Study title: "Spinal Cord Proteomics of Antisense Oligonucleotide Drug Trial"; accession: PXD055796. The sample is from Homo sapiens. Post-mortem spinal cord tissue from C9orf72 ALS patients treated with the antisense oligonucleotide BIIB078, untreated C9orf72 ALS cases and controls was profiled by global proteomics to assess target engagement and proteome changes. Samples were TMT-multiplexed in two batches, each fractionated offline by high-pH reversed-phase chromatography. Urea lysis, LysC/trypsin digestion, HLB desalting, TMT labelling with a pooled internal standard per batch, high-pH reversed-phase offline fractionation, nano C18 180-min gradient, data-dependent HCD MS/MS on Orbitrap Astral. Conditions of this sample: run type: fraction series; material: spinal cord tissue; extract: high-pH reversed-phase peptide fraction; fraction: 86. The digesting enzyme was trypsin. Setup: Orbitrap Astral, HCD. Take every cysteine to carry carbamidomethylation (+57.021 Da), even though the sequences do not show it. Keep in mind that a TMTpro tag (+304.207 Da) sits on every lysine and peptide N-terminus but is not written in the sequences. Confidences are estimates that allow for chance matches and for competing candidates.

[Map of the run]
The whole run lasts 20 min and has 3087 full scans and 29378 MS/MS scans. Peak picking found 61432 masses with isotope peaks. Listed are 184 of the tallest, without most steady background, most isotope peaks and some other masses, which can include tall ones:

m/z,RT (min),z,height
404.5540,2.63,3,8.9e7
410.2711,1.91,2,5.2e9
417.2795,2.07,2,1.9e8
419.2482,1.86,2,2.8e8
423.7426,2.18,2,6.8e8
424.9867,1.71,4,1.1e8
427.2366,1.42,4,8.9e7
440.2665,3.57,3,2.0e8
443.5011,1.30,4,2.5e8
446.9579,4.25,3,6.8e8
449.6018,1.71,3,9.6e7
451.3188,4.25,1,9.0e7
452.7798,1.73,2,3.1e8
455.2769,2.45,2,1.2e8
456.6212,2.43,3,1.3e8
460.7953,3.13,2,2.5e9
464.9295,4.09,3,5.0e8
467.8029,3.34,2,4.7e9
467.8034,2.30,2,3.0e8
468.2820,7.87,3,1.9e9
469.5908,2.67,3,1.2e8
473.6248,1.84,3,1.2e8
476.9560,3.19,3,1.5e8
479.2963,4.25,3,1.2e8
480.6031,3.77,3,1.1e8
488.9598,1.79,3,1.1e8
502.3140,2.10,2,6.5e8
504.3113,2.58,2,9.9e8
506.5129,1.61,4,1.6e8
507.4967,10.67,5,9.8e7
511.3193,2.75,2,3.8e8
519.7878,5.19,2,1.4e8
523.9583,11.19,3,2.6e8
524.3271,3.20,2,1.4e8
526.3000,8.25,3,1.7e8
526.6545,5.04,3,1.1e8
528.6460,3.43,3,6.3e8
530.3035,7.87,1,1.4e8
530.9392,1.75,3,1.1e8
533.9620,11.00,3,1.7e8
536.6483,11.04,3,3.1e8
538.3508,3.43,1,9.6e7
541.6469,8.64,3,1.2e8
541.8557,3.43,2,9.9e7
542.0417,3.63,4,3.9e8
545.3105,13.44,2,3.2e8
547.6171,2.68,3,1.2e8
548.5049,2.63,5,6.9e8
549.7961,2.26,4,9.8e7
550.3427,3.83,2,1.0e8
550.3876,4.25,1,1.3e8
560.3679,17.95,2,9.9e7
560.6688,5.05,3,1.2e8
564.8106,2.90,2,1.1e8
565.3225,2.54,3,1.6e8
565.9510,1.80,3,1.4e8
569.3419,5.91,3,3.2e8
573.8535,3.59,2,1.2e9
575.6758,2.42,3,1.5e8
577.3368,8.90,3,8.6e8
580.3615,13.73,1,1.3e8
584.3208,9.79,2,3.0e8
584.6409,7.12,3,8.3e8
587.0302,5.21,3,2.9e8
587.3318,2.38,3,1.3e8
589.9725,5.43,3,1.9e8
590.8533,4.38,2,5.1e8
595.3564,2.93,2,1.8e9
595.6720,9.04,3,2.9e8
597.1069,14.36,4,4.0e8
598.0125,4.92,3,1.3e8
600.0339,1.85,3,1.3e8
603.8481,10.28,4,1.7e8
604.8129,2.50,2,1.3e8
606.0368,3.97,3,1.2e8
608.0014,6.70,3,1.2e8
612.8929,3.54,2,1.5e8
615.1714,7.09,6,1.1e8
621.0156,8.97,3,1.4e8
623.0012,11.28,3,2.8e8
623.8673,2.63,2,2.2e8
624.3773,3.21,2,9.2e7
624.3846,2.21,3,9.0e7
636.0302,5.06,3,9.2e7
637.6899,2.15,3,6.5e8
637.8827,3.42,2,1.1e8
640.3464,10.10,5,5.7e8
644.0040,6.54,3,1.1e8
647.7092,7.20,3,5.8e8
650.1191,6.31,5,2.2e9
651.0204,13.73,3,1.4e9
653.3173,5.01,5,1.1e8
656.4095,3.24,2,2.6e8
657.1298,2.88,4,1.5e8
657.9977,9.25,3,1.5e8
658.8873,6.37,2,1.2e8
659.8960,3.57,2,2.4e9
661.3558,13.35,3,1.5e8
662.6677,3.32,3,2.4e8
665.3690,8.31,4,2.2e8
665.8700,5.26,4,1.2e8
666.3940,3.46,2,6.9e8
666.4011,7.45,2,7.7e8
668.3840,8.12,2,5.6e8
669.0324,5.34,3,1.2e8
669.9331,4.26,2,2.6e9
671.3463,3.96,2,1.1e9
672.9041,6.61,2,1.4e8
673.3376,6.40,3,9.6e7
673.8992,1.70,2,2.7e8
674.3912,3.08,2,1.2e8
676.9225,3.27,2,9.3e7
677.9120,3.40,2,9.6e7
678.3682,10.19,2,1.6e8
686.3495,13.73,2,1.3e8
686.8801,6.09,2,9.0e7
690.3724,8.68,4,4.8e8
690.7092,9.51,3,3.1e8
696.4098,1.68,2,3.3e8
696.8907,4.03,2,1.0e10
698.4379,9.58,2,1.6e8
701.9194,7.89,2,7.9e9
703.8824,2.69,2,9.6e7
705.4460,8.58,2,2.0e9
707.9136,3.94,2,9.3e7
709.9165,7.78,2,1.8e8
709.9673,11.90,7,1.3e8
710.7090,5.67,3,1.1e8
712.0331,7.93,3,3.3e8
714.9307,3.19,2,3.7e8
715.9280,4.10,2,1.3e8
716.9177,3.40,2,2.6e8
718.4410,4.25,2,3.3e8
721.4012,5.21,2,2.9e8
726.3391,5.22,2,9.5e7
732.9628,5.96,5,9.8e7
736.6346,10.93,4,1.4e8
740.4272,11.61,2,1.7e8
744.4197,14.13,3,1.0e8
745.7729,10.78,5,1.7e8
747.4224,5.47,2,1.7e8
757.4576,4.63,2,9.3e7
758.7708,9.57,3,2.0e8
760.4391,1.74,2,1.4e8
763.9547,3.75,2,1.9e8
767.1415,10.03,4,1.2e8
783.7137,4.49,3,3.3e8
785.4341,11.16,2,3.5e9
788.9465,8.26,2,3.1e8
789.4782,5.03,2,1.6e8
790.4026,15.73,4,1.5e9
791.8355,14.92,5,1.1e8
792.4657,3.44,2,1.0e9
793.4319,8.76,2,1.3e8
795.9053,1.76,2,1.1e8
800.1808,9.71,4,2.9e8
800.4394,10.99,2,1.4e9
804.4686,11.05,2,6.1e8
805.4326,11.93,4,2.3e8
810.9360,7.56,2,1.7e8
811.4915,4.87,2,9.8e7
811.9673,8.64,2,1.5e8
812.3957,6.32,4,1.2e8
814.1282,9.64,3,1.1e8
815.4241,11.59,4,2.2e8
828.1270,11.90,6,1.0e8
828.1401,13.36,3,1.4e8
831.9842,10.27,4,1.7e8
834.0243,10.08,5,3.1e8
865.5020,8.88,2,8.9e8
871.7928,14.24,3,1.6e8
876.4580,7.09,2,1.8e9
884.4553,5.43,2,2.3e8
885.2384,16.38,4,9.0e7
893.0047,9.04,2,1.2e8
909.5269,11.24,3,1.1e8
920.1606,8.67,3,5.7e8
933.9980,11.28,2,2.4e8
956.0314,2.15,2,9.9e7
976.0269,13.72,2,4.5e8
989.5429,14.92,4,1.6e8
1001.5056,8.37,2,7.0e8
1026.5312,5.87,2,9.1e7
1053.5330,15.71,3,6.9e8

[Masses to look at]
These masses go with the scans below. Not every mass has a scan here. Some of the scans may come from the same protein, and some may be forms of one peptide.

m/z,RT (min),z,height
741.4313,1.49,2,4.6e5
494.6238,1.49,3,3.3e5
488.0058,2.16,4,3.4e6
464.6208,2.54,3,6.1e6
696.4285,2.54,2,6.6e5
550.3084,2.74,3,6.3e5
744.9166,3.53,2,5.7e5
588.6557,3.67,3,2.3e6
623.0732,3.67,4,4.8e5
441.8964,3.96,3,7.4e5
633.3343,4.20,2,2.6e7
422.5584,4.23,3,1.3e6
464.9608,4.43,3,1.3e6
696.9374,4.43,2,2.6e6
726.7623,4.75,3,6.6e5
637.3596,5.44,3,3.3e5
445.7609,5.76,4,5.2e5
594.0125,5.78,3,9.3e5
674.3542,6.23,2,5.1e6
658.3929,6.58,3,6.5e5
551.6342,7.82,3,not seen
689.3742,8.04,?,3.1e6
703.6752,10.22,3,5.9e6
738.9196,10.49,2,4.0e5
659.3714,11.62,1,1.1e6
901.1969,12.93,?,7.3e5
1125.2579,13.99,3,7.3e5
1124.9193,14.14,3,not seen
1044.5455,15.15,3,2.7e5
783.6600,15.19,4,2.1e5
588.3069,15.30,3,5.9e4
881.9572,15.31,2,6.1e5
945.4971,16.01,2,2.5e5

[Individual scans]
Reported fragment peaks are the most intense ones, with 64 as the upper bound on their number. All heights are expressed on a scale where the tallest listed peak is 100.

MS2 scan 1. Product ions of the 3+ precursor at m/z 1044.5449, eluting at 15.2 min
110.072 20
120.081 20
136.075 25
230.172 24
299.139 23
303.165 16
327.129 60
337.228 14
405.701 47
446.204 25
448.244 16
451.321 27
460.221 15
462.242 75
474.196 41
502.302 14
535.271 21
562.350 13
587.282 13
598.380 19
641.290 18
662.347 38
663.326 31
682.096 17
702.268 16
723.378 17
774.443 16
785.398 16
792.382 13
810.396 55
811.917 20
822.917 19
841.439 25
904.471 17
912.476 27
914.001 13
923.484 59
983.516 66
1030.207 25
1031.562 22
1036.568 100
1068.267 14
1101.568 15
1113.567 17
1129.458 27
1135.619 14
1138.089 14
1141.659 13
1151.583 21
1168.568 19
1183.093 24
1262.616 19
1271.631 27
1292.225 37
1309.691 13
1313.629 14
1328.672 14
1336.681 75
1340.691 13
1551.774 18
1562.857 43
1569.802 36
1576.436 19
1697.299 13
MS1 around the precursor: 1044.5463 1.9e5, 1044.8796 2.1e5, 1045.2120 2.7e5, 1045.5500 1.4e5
Possible identities:
1. DDQFLLDGQLLPDNFIAACTEK: 0.99
Fragment assignments: 120.08 [Imm-F] | 327.13 [int PDN] | 451.32 [y1] | 474.20 [int PDNF] | 502.30 [int QFLL] | 535.27 [b2] | 562.35 [y2-18] | 587.28 [int PDNFI] | 663.33 [b3] | 785.40 [y11^2] | 792.38 [b4-18] | 810.40 [b4] | 841.44 [y4] | 912.48 [y5] | 923.48 [b5] | 983.52 [y6] | 1036.57 [b6] | 1151.58 [b7] | 1336.68 [b9] | 1340.69 [y9-17] | 1551.77 [y11-18] | 1562.86 [b11] | 1569.80 [y11]

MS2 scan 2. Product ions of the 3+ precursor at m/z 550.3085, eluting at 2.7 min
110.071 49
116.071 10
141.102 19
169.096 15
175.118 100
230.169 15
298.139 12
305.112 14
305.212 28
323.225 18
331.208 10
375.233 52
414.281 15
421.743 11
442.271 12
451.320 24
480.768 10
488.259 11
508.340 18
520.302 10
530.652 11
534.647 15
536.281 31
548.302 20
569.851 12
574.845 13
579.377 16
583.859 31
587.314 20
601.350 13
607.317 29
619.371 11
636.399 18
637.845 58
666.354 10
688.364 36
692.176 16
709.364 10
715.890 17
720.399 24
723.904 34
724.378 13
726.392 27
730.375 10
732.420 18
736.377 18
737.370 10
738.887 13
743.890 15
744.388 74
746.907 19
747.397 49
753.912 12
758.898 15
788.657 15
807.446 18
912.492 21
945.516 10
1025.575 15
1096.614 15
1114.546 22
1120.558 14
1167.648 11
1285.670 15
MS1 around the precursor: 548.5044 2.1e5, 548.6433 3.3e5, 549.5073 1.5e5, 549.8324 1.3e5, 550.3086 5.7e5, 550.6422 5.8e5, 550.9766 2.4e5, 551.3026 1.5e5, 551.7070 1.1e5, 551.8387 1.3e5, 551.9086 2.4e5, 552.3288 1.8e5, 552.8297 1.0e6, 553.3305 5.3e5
Possible identities:
1. CAALSVRPDTVR: 0.99
Fragment assignments: 175.12 [y1] | 305.21 [intact tag] | 375.23 [y3] | 421.74 [y7^2] | 536.28 [b2] | 587.31 [y5] | 607.32 [b3] | 637.85 [b9^2] | 688.36 [b10^2] | 720.40 [b4] | 726.39 [y6-17] | 912.49 [y8-17] | 1025.58 [y9-17] | 1096.61 [y10-17] | 1167.65 [y11-17]

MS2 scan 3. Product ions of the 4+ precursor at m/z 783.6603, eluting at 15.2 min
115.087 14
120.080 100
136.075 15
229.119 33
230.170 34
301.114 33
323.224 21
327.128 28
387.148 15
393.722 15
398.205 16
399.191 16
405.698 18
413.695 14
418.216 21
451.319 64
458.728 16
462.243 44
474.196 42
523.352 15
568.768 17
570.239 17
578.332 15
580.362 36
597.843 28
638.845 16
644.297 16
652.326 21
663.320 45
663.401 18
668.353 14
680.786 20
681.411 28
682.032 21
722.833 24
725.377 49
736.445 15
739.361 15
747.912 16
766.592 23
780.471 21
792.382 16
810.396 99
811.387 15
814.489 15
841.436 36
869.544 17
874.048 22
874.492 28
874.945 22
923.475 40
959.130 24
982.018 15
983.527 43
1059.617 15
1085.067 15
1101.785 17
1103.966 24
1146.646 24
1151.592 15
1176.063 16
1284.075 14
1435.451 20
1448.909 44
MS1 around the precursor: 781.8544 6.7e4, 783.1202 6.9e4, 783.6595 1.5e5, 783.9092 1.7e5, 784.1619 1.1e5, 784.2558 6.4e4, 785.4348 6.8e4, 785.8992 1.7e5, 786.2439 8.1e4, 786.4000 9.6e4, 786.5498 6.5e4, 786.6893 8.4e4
Same neutral mass as scan 1, in a different charge state and at about the same time. Recurring here: scan 1's b3, b4, b5, b7, y1, y4 and y6.
Possible identities:
1. DDQFLLDGQLLPDNFIAACTEK: 0.90
Fragment assignments: 120.08 [Imm-F] | 301.11 [int DGQ] | 327.13 [int PDN] | 451.32 [y1] | 474.20 [int PDNF] | 580.36 [y2] | 663.32 [b3] | 663.40 [y3-18] | 681.41 [y3] | 792.38 [b4-18] | 810.40 [b4] | 841.44 [y4] | 923.48 [b5] | 982.02 [y15-18^2] | 983.53 [y6] | 1151.59 [b7]

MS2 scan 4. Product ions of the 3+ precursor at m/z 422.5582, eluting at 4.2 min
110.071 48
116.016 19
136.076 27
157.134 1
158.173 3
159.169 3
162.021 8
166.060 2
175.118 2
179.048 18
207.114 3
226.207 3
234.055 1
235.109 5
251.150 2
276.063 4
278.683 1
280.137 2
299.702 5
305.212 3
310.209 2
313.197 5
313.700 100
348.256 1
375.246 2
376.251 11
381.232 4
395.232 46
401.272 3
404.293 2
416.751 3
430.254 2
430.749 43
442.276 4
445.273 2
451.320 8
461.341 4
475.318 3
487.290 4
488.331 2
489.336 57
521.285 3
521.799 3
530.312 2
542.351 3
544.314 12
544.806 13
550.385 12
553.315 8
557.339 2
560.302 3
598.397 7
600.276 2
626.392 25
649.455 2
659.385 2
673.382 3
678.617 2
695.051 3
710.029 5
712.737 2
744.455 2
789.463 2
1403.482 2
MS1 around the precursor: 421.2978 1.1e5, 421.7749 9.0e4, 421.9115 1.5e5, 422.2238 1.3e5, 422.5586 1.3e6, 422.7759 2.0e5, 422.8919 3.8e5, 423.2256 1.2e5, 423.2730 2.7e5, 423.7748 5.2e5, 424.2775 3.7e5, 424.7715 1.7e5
Possible identities:
1. AIHYALNC: 0.99
Fragment assignments: 110.07 [Imm-H] | 136.08 [Imm-Y] | 179.05 [y1] | 207.11 [int YA-28] | 235.11 [int YA] | 251.15 [int IH] | 276.06 [y2-17] | 305.21 [intact tag] | 313.70 [b3^2] | 348.26 [a1] | 376.25 [b1] | 395.23 [b4^2] | 430.75 [b5^2] | 461.34 [a2] | 487.29 [b6^2] | 489.34 [b2] | 544.31 [b7^2] | 598.40 [a3] | 626.39 [b3] | 789.46 [b4]

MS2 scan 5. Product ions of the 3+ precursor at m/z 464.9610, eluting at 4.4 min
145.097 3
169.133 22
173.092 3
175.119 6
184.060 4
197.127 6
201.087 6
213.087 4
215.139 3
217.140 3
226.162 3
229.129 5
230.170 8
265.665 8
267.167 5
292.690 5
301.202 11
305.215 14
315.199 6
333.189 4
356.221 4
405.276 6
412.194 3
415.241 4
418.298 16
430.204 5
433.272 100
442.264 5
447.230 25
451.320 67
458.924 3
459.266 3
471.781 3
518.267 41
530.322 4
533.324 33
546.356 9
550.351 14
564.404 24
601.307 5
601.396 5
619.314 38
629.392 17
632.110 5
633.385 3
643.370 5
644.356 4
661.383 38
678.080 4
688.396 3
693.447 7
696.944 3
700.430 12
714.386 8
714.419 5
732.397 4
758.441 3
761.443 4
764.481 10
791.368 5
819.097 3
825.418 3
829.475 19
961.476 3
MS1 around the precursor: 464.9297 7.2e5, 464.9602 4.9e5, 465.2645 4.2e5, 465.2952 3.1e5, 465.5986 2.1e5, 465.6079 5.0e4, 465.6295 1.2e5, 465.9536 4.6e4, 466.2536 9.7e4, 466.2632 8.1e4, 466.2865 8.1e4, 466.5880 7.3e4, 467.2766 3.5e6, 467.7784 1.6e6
Possible identities:
1. QPVAELK: 0.99
Fragment assignments: 226.16 [y1^2] | 305.22 [intact tag] | 405.28 [a1] | 433.27 [b1] | 451.32 [y1] | 530.32 [b2] | 564.40 [y2] | 601.40 [a3] | 629.39 [b3] | 693.45 [y3] | 700.43 [b4] | 764.48 [y4] | 829.48 [b5]

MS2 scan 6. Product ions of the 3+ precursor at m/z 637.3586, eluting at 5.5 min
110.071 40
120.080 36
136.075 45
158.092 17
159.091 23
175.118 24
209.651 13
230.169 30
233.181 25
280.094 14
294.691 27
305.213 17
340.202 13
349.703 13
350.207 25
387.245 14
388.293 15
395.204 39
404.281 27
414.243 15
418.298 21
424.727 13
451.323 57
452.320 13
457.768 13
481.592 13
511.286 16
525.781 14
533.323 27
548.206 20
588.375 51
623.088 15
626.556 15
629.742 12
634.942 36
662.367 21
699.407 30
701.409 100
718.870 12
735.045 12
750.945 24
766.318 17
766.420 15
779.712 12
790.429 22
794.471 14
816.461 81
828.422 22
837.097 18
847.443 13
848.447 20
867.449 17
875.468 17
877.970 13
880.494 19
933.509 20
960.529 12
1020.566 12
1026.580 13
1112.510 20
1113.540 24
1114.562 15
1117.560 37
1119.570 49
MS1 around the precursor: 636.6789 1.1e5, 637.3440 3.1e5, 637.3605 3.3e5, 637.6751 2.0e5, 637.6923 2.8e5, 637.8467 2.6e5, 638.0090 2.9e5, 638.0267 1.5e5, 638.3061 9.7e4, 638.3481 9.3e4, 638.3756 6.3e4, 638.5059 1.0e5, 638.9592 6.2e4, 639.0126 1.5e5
Possible identities:
1. LDEQGLSFQHK: 0.99
Fragment assignments: 110.07 [Imm-H] | 120.08 [Imm-F] | 294.69 [y2^2] | 305.21 [intact tag] | 350.21 [y3-17^2] | 418.30 [b1] | 451.32 [y1] | 533.32 [b2] | 588.38 [y2] | 662.37 [b3] | 699.41 [y3-17] | 790.43 [b4] | 847.44 [b5] | 933.51 [y5-17] | 960.53 [b6]

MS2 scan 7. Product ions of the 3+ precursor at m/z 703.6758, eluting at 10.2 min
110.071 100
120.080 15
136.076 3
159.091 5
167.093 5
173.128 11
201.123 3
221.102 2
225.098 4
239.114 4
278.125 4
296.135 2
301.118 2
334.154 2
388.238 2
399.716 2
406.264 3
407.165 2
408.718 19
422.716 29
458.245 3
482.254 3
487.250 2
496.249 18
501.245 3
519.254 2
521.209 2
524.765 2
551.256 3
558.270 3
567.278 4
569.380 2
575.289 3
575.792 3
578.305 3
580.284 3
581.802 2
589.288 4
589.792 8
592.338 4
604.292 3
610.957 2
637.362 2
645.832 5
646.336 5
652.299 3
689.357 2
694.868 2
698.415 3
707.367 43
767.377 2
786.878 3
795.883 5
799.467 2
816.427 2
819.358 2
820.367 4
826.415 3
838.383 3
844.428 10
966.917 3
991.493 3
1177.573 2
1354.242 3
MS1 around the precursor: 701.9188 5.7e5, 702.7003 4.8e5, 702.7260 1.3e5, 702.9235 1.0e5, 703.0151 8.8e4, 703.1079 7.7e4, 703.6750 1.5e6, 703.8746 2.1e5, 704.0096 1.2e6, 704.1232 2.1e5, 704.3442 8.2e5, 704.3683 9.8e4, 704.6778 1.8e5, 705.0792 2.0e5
Possible identities:
1. TWDHFWLNEGHTVY: 0.99
Fragment assignments: 110.07 [Imm-H] | 120.08 [Imm-F] | 136.08 [Imm-Y] | 159.09 [Imm-W] | 173.13 [int TV-28] | 201.12 [int TV] | 221.10 [int HT-18] | 239.11 [int HT] | 278.13 [int GHT-18] | 296.14 [int GHT] | 334.15 [int FW] | 406.26 [b1] | 422.72 [b4^2] | 487.25 [b5-18^2] | 496.25 [b5^2] | 501.25 [y4-18] | 519.25 [y4] | 551.26 [y9-17^2] | 558.27 [y5-18] | 580.28 [b6-18^2] | 589.29 [b6^2] | 592.34 [b2] | 645.83 [b7^2] | 646.34 [b7^2 isotope] | 689.36 [b3-18] | 707.37 [b3] | 767.38 [b9^2] | 786.88 [b10-18^2] | 795.88 [b10^2] | 816.43 [a4] | 819.36 [y7] | 826.42 [b4-18] | 844.43 [b4] | 991.49 [b5] | 1177.57 [b6]

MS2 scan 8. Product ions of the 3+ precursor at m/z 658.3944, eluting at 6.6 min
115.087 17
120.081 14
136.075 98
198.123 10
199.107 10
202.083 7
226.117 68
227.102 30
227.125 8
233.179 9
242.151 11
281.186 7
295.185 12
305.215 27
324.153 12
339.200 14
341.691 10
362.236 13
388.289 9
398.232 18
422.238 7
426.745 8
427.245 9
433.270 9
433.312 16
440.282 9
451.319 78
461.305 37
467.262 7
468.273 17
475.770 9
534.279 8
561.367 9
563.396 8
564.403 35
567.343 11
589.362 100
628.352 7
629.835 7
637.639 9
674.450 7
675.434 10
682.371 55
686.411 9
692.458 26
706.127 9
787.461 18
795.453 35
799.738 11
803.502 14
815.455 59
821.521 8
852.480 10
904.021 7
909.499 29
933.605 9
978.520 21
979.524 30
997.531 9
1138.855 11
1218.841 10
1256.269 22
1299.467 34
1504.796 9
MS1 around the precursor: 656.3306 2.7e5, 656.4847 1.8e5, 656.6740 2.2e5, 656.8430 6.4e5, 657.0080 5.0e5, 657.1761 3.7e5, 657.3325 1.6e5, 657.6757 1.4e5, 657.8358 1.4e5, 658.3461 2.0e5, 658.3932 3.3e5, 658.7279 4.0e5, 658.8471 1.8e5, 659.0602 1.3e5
Possible identities:
1. GVQPEPQLQQLK: 0.99
Fragment assignments: 305.22 [intact tag] | 324.15 [int PEP] | 339.20 [int PQL] | 362.24 [b1] | 433.31 [a2] | 451.32 [y1] | 461.31 [b2] | 467.26 [int PQLQ] | 561.37 [a3] | 564.40 [y2] | 589.36 [b3] | 674.45 [y3-18] | 675.43 [y3-17] | 686.41 [b4] | 692.46 [y3] | 787.46 [a5] | 803.50 [y4-17] | 815.46 [b5] | 933.61 [y5]

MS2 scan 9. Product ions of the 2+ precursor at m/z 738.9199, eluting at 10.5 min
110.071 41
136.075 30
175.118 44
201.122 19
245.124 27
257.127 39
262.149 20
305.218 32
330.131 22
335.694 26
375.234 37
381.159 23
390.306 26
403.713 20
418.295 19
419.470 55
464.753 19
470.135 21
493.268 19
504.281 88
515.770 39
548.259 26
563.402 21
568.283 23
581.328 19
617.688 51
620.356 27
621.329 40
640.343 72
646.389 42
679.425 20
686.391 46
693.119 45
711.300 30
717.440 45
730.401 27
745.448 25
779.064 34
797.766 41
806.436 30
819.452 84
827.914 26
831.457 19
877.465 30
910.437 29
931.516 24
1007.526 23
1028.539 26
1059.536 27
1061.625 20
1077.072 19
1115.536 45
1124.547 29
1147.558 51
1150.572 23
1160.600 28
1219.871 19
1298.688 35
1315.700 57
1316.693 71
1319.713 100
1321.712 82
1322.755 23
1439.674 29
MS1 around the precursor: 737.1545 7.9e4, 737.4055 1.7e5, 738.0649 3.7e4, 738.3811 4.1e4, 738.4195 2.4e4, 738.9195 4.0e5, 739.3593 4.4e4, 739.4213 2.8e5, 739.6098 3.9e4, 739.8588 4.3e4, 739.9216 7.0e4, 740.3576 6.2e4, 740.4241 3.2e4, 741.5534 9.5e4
Possible identities:
1. LNNVLDELSR: 0.99
Fragment assignments: 175.12 [y1] | 245.12 [y2-17] | 262.15 [y2] | 375.23 [y3] | 390.31 [a1] | 418.30 [b1] | 504.28 [y4] | 646.39 [b3] | 730.40 [p-17^2] | 745.45 [b4] | 831.46 [y7] | 1059.54 [y9]

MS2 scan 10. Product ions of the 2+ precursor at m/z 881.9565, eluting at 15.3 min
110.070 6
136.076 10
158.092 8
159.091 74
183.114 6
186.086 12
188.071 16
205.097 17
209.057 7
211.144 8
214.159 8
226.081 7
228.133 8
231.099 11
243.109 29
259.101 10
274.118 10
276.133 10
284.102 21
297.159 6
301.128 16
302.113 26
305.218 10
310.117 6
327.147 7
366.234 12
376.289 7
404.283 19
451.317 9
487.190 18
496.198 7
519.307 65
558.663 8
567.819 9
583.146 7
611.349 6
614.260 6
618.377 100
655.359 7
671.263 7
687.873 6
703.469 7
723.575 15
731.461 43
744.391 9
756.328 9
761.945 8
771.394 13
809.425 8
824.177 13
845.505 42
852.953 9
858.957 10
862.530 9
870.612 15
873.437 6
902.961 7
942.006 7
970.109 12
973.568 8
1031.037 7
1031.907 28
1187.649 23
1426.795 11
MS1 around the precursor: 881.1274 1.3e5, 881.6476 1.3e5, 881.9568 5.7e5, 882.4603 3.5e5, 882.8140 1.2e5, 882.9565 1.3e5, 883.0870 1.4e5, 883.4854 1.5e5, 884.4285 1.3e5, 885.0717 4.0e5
Possible identities:
1. VDVLNQVDWNAW: 0.99
Fragment assignments: 158.09 [int NA-28] | 159.09 [Imm-W] | 186.09 [int NA] | 205.10 [y1] | 228.13 [int LN] | 243.11 [int NQ] | 274.12 [int DW-28] | 276.13 [y2] | 301.13 [int WN] | 302.11 [int DW] | 376.29 [a1] | 404.28 [b1] | 487.19 [int DWNA] | 519.31 [b2] | 618.38 [b3] | 703.47 [a4] | 731.46 [b4] | 845.51 [b5] | 873.44 [p-17^2] | 973.57 [b6] | 1187.65 [b8]

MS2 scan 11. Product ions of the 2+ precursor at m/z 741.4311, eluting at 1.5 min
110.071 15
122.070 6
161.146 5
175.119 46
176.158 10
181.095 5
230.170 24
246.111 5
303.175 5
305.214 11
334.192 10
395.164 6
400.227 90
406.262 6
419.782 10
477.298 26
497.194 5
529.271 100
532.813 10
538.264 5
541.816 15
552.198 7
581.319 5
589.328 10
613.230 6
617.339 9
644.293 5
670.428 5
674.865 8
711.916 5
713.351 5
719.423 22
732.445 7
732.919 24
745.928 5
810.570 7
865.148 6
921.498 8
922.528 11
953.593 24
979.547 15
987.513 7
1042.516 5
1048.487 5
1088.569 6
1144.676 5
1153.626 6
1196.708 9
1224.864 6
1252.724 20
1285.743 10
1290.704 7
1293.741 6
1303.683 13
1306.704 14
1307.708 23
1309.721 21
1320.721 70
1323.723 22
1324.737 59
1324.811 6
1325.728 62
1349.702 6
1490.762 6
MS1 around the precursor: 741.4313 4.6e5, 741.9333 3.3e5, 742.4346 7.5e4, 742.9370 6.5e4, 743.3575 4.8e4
Possible identities:
1. TKDEPQR: 0.98
Fragment assignments: 175.12 [y1] | 303.18 [y2] | 305.21 [intact tag] | 400.23 [y3] | 406.26 [b1] | 529.27 [y4] | 532.81 [b4-18^2] | 541.82 [b4^2] | 644.29 [y5] | 732.92 [p-17^2] | 810.57 [a2] | 953.59 [b3] | 1290.70 [b6-17]

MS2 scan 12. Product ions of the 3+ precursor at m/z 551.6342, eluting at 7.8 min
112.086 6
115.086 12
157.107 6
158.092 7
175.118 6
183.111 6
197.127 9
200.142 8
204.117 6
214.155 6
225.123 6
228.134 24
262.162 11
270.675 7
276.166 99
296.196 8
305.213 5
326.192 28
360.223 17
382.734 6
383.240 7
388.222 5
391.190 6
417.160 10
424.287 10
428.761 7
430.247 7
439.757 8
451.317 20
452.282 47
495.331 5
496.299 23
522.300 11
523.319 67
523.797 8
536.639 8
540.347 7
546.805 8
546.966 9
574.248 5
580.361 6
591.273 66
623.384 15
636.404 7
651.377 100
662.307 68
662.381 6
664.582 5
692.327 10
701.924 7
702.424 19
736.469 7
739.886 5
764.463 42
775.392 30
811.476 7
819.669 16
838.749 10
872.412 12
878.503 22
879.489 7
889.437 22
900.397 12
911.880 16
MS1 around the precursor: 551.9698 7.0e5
Possible identities:
1. FAQLNLAAEDTR: 0.99
Fragment assignments: 112.09 [Imm-R-17] | 157.11 [y1-18] | 158.09 [y1-17] | 175.12 [y1] | 228.13 [int LN] | 276.17 [y2] | 305.21 [intact tag] | 391.19 [y3] | 417.16 [int AEDT] | 424.29 [a1] | 452.28 [b1] | 523.32 [b2] | 574.25 [y5-17] | 591.27 [y5] | 623.38 [a3] | 651.38 [b3] | 662.31 [y6] | 736.47 [a4] | 764.46 [b4] | 775.39 [y7] | 872.41 [y8-17] | 878.50 [b5] | 889.44 [y8]

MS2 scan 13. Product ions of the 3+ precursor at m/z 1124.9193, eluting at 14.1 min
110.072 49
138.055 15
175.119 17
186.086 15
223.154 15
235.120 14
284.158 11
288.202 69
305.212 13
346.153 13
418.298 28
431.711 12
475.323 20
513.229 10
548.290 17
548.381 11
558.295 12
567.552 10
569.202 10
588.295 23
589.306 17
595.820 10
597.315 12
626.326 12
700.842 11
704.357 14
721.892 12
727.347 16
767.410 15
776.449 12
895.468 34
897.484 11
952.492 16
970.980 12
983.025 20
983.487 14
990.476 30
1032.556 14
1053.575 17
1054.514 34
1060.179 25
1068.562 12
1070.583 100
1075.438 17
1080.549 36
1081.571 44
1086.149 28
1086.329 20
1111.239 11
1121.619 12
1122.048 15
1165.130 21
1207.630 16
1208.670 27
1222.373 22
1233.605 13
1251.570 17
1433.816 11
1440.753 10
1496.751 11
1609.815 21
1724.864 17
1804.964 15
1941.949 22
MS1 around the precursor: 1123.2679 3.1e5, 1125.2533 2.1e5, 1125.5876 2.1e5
Possible identities:
1. IMSMQGQITDSNISEILHPEVQTLDLR: 0.90
Fragment assignments: 110.07 [Imm-H] | 175.12 [y1] | 288.20 [y2] | 305.21 [intact tag] | 418.30 [b1] | 767.41 [b4] | 895.47 [b5] | 952.49 [b6] | 1070.58 [y9] | 1080.55 [b7] | 1207.63 [y10] | 1433.82 [y12] | 1496.75 [b11]

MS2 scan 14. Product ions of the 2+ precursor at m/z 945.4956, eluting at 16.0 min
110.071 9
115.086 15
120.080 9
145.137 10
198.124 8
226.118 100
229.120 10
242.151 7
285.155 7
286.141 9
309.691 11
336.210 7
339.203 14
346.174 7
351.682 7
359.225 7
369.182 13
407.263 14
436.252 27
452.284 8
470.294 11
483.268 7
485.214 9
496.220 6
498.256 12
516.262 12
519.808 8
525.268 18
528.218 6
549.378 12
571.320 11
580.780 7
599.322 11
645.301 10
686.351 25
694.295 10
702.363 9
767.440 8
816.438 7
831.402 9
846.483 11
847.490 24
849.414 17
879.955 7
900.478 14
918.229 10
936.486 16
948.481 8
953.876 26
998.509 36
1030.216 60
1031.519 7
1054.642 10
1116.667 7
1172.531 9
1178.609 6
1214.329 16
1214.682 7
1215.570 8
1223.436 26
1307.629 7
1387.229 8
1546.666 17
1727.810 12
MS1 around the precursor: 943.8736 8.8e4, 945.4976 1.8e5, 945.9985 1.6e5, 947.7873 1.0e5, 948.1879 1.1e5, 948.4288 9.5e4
Possible identities:
1. MYSYVTEELPQLI: 0.99
Fragment assignments: 436.25 [b1] | 452.28 [y4-18] | 470.29 [y4] | 571.32 [a2] | 599.32 [b2] | 686.35 [b3] | 831.40 [b4-18] | 849.41 [b4] | 936.49 [p-18^2] | 948.48 [b5] | 1031.52 [b6-18] | 1307.63 [b8]

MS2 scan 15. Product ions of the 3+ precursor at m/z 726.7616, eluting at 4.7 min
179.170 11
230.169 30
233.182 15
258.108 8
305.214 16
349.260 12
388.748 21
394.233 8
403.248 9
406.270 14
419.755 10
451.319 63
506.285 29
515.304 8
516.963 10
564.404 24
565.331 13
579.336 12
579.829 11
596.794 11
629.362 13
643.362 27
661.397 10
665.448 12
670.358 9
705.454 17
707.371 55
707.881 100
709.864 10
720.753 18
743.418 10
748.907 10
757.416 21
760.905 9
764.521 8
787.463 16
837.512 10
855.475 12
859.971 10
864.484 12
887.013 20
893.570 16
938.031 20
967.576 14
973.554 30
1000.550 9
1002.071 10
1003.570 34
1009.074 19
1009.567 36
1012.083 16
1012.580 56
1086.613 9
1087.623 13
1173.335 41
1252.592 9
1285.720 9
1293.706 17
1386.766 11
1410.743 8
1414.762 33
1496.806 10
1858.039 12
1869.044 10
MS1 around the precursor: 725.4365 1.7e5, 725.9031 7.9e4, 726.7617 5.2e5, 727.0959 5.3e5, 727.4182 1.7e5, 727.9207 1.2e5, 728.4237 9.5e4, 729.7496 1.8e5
Possible identities:
1. TLREPGAGAQEVTLK: 0.99
Fragment assignments: 258.11 [int QE] | 305.21 [intact tag] | 394.23 [b4-17^2] | 451.32 [y1] | 515.30 [b7^2] | 564.40 [y2] | 579.34 [b9^2] | 643.36 [b10^2] | 665.45 [y3] | 707.88 [b11^2] | 720.75 [p-18^3] | 743.42 [y12-18^2] | 748.91 [b12-17^2] | 757.42 [b12^2] | 764.52 [y4] | 787.46 [b4-17] | 855.48 [b14-18^2] | 864.48 [b14^2] | 887.01 [y14^2] | 893.57 [y5] | 1012.58 [b7-17] | 1086.61 [b8] | 1087.62 [b8 isotope] | 1285.72 [b10] | 1386.77 [a11] | 1414.76 [b11] | 1496.81 [b12-17]

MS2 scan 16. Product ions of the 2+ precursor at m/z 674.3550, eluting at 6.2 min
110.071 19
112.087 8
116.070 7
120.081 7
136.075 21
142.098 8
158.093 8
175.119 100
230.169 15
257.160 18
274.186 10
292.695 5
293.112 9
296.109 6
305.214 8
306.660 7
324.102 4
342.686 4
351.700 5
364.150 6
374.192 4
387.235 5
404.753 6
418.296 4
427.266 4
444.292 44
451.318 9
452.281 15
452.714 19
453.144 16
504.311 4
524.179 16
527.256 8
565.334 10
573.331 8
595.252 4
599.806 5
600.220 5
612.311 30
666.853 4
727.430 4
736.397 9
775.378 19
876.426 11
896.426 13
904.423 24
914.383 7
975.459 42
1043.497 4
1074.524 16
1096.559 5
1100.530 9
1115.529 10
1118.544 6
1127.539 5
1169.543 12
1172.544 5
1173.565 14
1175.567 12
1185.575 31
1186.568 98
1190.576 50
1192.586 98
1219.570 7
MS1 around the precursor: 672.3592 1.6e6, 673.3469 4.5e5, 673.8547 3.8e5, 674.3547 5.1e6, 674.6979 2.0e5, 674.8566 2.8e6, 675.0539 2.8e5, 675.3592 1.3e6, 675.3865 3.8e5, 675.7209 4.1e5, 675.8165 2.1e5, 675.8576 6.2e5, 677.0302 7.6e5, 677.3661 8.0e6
Possible identities:
1. FCYEAVVR: 0.99
Fragment assignments: 112.09 [Imm-R-17] | 120.08 [Imm-F] | 136.08 [Imm-Y] | 158.09 [y1-17] | 175.12 [y1] | 257.16 [y2-17] | 274.19 [y2] | 305.21 [intact tag] | 364.15 [int YEA] | 427.27 [y4-17] | 444.29 [y4] | 452.28 [b1] | 453.14 [int CYE] | 524.18 [int CYEA] | 573.33 [y5] | 612.31 [b2] | 736.40 [y6] | 775.38 [b3] | 876.43 [a4] | 896.43 [y7] | 904.42 [b4] | 975.46 [b5] | 1074.52 [b6]

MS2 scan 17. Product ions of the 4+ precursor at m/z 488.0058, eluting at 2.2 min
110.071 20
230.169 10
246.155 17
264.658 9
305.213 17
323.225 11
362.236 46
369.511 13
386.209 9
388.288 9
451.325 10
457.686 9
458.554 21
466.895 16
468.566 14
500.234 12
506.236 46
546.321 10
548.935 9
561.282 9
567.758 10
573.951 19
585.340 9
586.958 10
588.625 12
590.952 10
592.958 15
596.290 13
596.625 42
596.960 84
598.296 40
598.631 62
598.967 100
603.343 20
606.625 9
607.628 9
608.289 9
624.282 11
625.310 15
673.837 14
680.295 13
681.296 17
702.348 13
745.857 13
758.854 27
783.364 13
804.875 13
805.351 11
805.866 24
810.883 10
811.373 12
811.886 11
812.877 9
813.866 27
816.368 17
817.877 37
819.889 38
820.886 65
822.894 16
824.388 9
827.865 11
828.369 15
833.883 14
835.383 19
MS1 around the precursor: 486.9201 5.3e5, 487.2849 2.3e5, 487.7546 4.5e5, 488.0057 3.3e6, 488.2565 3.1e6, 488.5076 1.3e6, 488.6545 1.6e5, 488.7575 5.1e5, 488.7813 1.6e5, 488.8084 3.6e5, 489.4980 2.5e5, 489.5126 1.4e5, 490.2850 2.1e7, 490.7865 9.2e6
Possible identities:
1. GDFFYHSENPK: 0.60
Fragment assignments: 110.07 [Imm-H] | 305.21 [intact tag] | 362.24 [b1] | 451.33 [y1]

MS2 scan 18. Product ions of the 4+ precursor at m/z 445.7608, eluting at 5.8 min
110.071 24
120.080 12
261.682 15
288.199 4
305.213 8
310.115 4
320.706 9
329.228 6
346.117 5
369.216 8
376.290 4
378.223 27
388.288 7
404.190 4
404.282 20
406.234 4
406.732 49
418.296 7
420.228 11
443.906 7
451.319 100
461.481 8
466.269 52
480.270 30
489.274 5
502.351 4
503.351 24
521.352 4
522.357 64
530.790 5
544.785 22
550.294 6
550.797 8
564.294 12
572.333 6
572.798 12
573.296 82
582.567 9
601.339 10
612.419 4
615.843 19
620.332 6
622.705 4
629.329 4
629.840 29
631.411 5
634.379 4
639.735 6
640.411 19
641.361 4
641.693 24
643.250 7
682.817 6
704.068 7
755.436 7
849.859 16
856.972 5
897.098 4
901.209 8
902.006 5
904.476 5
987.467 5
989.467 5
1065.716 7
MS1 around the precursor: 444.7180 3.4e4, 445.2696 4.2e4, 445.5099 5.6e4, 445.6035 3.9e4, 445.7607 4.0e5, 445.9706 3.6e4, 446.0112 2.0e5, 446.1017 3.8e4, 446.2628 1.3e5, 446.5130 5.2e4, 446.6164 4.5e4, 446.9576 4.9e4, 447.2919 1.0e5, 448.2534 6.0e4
Possible identities:
1. VVHDGFEGLAK: 0.99
Fragment assignments: 110.07 [Imm-H] | 120.08 [Imm-F] | 261.68 [y2^2] | 305.21 [intact tag] | 310.12 [int HDG] | 320.71 [b3^2] | 369.22 [b4-18^2] | 376.29 [a1] | 378.22 [b4^2] | 404.28 [b1] | 406.73 [b5^2] | 451.32 [y1] | 480.27 [b6^2] | 503.35 [b2] | 522.36 [y2] | 544.79 [b7^2] | 564.29 [b8-18^2] | 573.30 [b8^2] | 612.42 [a3] | 629.84 [b9^2] | 640.41 [b3] | 755.44 [b4]

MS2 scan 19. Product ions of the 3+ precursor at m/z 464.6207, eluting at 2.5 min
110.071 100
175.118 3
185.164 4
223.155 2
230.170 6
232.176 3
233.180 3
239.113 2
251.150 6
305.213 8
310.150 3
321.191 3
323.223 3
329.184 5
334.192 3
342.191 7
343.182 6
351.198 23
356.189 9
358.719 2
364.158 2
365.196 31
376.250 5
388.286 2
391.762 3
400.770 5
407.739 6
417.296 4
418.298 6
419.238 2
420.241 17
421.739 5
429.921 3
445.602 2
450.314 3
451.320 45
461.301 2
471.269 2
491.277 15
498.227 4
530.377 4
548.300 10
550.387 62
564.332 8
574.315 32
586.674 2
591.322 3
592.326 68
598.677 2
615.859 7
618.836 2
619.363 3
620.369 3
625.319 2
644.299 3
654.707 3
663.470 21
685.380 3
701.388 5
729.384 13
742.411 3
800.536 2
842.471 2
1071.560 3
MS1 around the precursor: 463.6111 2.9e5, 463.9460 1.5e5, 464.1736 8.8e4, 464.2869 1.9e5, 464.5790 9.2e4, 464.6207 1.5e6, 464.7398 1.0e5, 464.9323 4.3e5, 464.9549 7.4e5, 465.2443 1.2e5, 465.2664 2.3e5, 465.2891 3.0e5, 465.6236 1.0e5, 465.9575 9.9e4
Possible identities:
1. DATHLVK: 0.99
Fragment assignments: 110.07 [Imm-H] | 223.16 [int HL-28] | 239.11 [int TH] | 251.15 [int HL] | 305.21 [intact tag] | 310.15 [int ATH] | 356.19 [b4-18^2] | 365.20 [b4^2] | 400.77 [y4^2] | 420.24 [b1] | 421.74 [b5^2] | 451.32 [y1] | 471.27 [b6^2] | 491.28 [b2] | 550.39 [y2] | 564.33 [a3] | 574.32 [b3-18] | 592.33 [b3] | 663.47 [y3] | 701.39 [a4] | 729.38 [b4] | 800.54 [y4] | 842.47 [b5]

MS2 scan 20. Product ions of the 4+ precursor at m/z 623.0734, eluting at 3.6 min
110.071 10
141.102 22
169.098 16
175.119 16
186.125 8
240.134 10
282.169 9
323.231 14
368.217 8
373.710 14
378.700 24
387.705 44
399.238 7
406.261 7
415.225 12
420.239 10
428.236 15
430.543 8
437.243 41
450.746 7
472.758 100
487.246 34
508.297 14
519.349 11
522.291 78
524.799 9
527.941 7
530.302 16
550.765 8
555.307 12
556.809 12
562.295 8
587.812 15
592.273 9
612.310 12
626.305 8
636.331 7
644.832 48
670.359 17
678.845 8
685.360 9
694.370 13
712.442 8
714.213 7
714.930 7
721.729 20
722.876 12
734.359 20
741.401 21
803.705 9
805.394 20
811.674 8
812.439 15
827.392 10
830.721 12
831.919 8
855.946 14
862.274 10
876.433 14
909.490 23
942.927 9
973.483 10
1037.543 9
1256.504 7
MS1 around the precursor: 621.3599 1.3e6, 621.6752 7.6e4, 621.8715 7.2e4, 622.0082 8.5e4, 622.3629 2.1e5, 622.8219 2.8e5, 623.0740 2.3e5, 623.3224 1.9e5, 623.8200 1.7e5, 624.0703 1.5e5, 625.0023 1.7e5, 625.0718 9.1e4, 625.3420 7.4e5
Possible identities:
1. SGSHTVAVMNVGAPAAGM(ox)NAAVR selected as M+1: 0.99
Fragment assignments: 110.07 [Imm-H] | 141.10 [int AP-28] | 169.10 [int AP] | 175.12 [y1] | 240.13 [int APA] | 378.70 [b5-18^2] | 387.71 [b5^2] | 428.24 [b6-18^2] | 437.24 [b6^2] | 472.76 [b7^2] | 487.25 [y10^2] | 522.29 [b8^2] | 530.30 [y5] | 587.81 [b9^2] | 644.83 [b10^2] | 670.36 [y7-64] | 685.36 [b11-18^2] | 694.37 [b11^2] | 722.88 [b12^2] | 734.36 [y7] | 741.40 [y8-64] | 805.39 [y8] | 812.44 [y9-64] | 876.43 [y9] | 909.49 [y10-64] | 973.48 [y10] | 1037.54 [y12-64]

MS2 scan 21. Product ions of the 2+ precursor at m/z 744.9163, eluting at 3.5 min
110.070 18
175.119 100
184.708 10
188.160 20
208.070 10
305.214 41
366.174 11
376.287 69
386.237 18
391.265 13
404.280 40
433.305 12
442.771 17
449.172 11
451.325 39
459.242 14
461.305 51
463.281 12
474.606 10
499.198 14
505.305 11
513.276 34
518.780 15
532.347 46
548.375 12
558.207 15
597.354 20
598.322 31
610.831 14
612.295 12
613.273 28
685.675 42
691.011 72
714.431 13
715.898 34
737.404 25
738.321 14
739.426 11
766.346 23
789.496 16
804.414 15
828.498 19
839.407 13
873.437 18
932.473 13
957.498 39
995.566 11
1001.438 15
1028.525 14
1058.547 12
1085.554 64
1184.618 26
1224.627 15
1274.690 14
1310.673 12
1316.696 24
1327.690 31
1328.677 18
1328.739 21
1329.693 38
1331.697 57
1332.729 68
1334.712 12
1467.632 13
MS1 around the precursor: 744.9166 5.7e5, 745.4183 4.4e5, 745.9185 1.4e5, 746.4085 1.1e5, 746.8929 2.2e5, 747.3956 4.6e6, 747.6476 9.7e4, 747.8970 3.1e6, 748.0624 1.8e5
Possible identities:
1. VGAPAAGMNAAVR: 0.75
Fragment assignments: 175.12 [y1] | 305.21 [intact tag] | 376.29 [a1] | 404.28 [b1] | 433.31 [a2] | 461.31 [b2] | 513.28 [y5-17] | 532.35 [b3] | 828.50 [b7] | 957.50 [y10] | 1028.53 [y11] | 1085.55 [y12]

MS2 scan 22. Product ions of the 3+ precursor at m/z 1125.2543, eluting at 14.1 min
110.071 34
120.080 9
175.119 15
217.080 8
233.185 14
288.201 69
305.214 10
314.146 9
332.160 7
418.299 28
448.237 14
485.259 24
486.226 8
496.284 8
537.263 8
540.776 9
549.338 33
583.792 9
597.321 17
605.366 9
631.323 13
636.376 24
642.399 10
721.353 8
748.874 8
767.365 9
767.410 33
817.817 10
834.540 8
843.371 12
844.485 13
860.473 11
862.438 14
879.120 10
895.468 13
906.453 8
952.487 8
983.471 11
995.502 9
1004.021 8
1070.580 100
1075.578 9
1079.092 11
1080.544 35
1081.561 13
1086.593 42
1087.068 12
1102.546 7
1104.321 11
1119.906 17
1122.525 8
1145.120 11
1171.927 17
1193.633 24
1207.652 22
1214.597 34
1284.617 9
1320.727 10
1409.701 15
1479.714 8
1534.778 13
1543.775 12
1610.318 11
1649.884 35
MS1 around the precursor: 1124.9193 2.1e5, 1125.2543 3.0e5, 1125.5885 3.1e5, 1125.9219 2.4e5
Possible identities:
1. IMSMQGQITDSNISEILHPEVQTLDLR selected as M+1: 0.99
Fragment assignments: 110.07 [Imm-H] | 175.12 [y1] | 217.08 [int TD] | 288.20 [y2] | 305.21 [intact tag] | 314.15 [int QGQ] | 418.30 [b1] | 549.34 [b2] | 636.38 [b3] | 767.41 [b4] | 844.49 [y7] | 895.47 [b5] | 952.49 [b6] | 1070.58 [y9] | 1080.54 [b7] | 1081.56 [y19-18^2] | 1193.63 [b8] | 1207.65 [y10] | 1320.73 [y11] | 1409.70 [b10] | 1479.71 [b11-17] | 1534.78 [b25-17^2] | 1649.88 [y14]

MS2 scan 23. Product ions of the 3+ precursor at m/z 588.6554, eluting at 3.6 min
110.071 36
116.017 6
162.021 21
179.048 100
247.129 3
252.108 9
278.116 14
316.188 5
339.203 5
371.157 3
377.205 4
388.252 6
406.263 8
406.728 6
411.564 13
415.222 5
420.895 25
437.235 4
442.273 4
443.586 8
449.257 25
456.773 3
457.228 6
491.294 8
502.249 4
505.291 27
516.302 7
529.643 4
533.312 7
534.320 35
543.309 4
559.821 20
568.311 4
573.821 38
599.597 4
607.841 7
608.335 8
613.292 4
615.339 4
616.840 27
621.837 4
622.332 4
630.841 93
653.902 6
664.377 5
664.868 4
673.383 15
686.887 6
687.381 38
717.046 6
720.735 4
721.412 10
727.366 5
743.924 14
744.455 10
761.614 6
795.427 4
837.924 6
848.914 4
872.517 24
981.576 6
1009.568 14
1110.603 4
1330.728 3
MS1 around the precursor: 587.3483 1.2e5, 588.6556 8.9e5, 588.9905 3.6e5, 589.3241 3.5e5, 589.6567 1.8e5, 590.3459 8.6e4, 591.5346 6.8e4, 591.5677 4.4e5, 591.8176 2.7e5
Possible identities:
1. TQPLQHHNLLVC: 0.99
Fragment assignments: 110.07 [Imm-H] | 179.05 [y1] | 252.11 [int HN] | 278.12 [y2] | 339.20 [int QPL] | 406.26 [b1] | 502.25 [y8-17^2] | 505.29 [b6^2] | 516.30 [b2-18] | 534.32 [b2] | 573.82 [b7^2] | 621.84 [b8-18^2] | 622.33 [b8-17^2] | 630.84 [b8^2] | 687.38 [b9^2] | 727.37 [int PLQHHN] | 743.92 [b10^2] | 744.46 [b4] | 872.52 [b5] | 981.58 [a6] | 1009.57 [b6]

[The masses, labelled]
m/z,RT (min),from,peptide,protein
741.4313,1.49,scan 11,TKDEPQR,CD9
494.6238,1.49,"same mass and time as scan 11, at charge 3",TKDEPQR,CD9
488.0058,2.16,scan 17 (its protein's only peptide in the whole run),GDFFYHSENPK (uncertain),"TMEM43, if the peptide is right (rests on one peptide)"
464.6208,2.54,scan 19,DATHLVK,ESD
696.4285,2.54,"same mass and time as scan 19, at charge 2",DATHLVK,ESD
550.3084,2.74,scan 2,CAALSVRPDTVR,PTPN23
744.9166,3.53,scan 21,VGAPAAGMNAAVR (uncertain),"PFKM (or a close relative), if the peptide is right"
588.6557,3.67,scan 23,TQPLQHHNLLVC,HLA-DRB1 (or a close relative)
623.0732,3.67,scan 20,SGSHTVAVMNVGAPAAGM(ox)NAAVR selected as M+1,PFKM
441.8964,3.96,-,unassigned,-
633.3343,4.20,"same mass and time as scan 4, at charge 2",AIHYALNC,CD9
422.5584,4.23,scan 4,AIHYALNC,CD9
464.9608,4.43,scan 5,QPVAELK,PFKM (or a close relative)
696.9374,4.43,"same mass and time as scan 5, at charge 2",QPVAELK,PFKM (or a close relative)
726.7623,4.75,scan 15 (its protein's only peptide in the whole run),TLREPGAGAQEVTLK,FAM171A1 (rests on one peptide)
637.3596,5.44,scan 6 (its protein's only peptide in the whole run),LDEQGLSFQHK,SIPA1L2 (rests on one peptide)
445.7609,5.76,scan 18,VVHDGFEGLAK,PFKM (or a close relative)
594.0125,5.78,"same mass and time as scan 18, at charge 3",VVHDGFEGLAK,PFKM (or a close relative)
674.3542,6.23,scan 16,FCYEAVVR,PTPN23
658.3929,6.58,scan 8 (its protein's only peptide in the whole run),GVQPEPQLQQLK,VPS9D1 (rests on one peptide)
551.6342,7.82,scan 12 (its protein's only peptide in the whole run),FAQLNLAAEDTR,CNTN2 (rests on one peptide)
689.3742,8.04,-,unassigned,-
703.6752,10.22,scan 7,TWDHFWLNEGHTVY,LTA4H
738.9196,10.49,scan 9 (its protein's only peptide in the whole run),LNNVLDELSR,UNC13A (rests on one peptide)
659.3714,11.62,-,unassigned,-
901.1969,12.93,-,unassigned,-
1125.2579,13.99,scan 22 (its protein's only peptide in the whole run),IMSMQGQITDSNISEILHPEVQTLDLR selected as M+1,AMN1 (rests on one peptide)
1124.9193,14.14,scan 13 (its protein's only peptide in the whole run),IMSMQGQITDSNISEILHPEVQTLDLR,AMN1 (rests on one peptide)
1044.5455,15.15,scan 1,DDQFLLDGQLLPDNFIAACTEK,ESD
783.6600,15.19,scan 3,DDQFLLDGQLLPDNFIAACTEK,ESD
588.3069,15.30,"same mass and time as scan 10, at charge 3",VDVLNQVDWNAW,LTA4H
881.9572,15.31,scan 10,VDVLNQVDWNAW,LTA4H
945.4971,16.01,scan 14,MYSYVTEELPQLI,ESD

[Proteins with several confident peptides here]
- Scans 1, 3, 14 and 19: 3 peptides of S-formylglutathione hydrolase (ESD, P10768). These scans cover residues 120-132, 203-209 and 225-246 of its 282 residues.
- Scans 2 and 16: 2 peptides of Tyrosine-protein phosphatase non-receptor type 23 (PTPN23, Q9H3S7). These scans cover residues 425-436 and 1444-1451 of its 1636 residues.
- Scans 4 and 11: 2 peptides of CD9 antigen (CD9, P21926). These scans cover residues 134-140 and 145-152 of its 228 residues.
- Scans 5, 18 and 20: 3 peptides of ATP-dependent 6-phosphofructokinase, muscle type (PFKM, P08237). These scans cover residues 398-420, 435-445 and 721-727 of its 780 residues. 2 of the peptides could also come from a close relative. Scan 21 may belong here too.
- Scans 7 and 10: 2 peptides of Leukotriene A-4 hydrolase (LTA4H, P09960). These scans cover residues 311-324 and 437-448 of its 611 residues.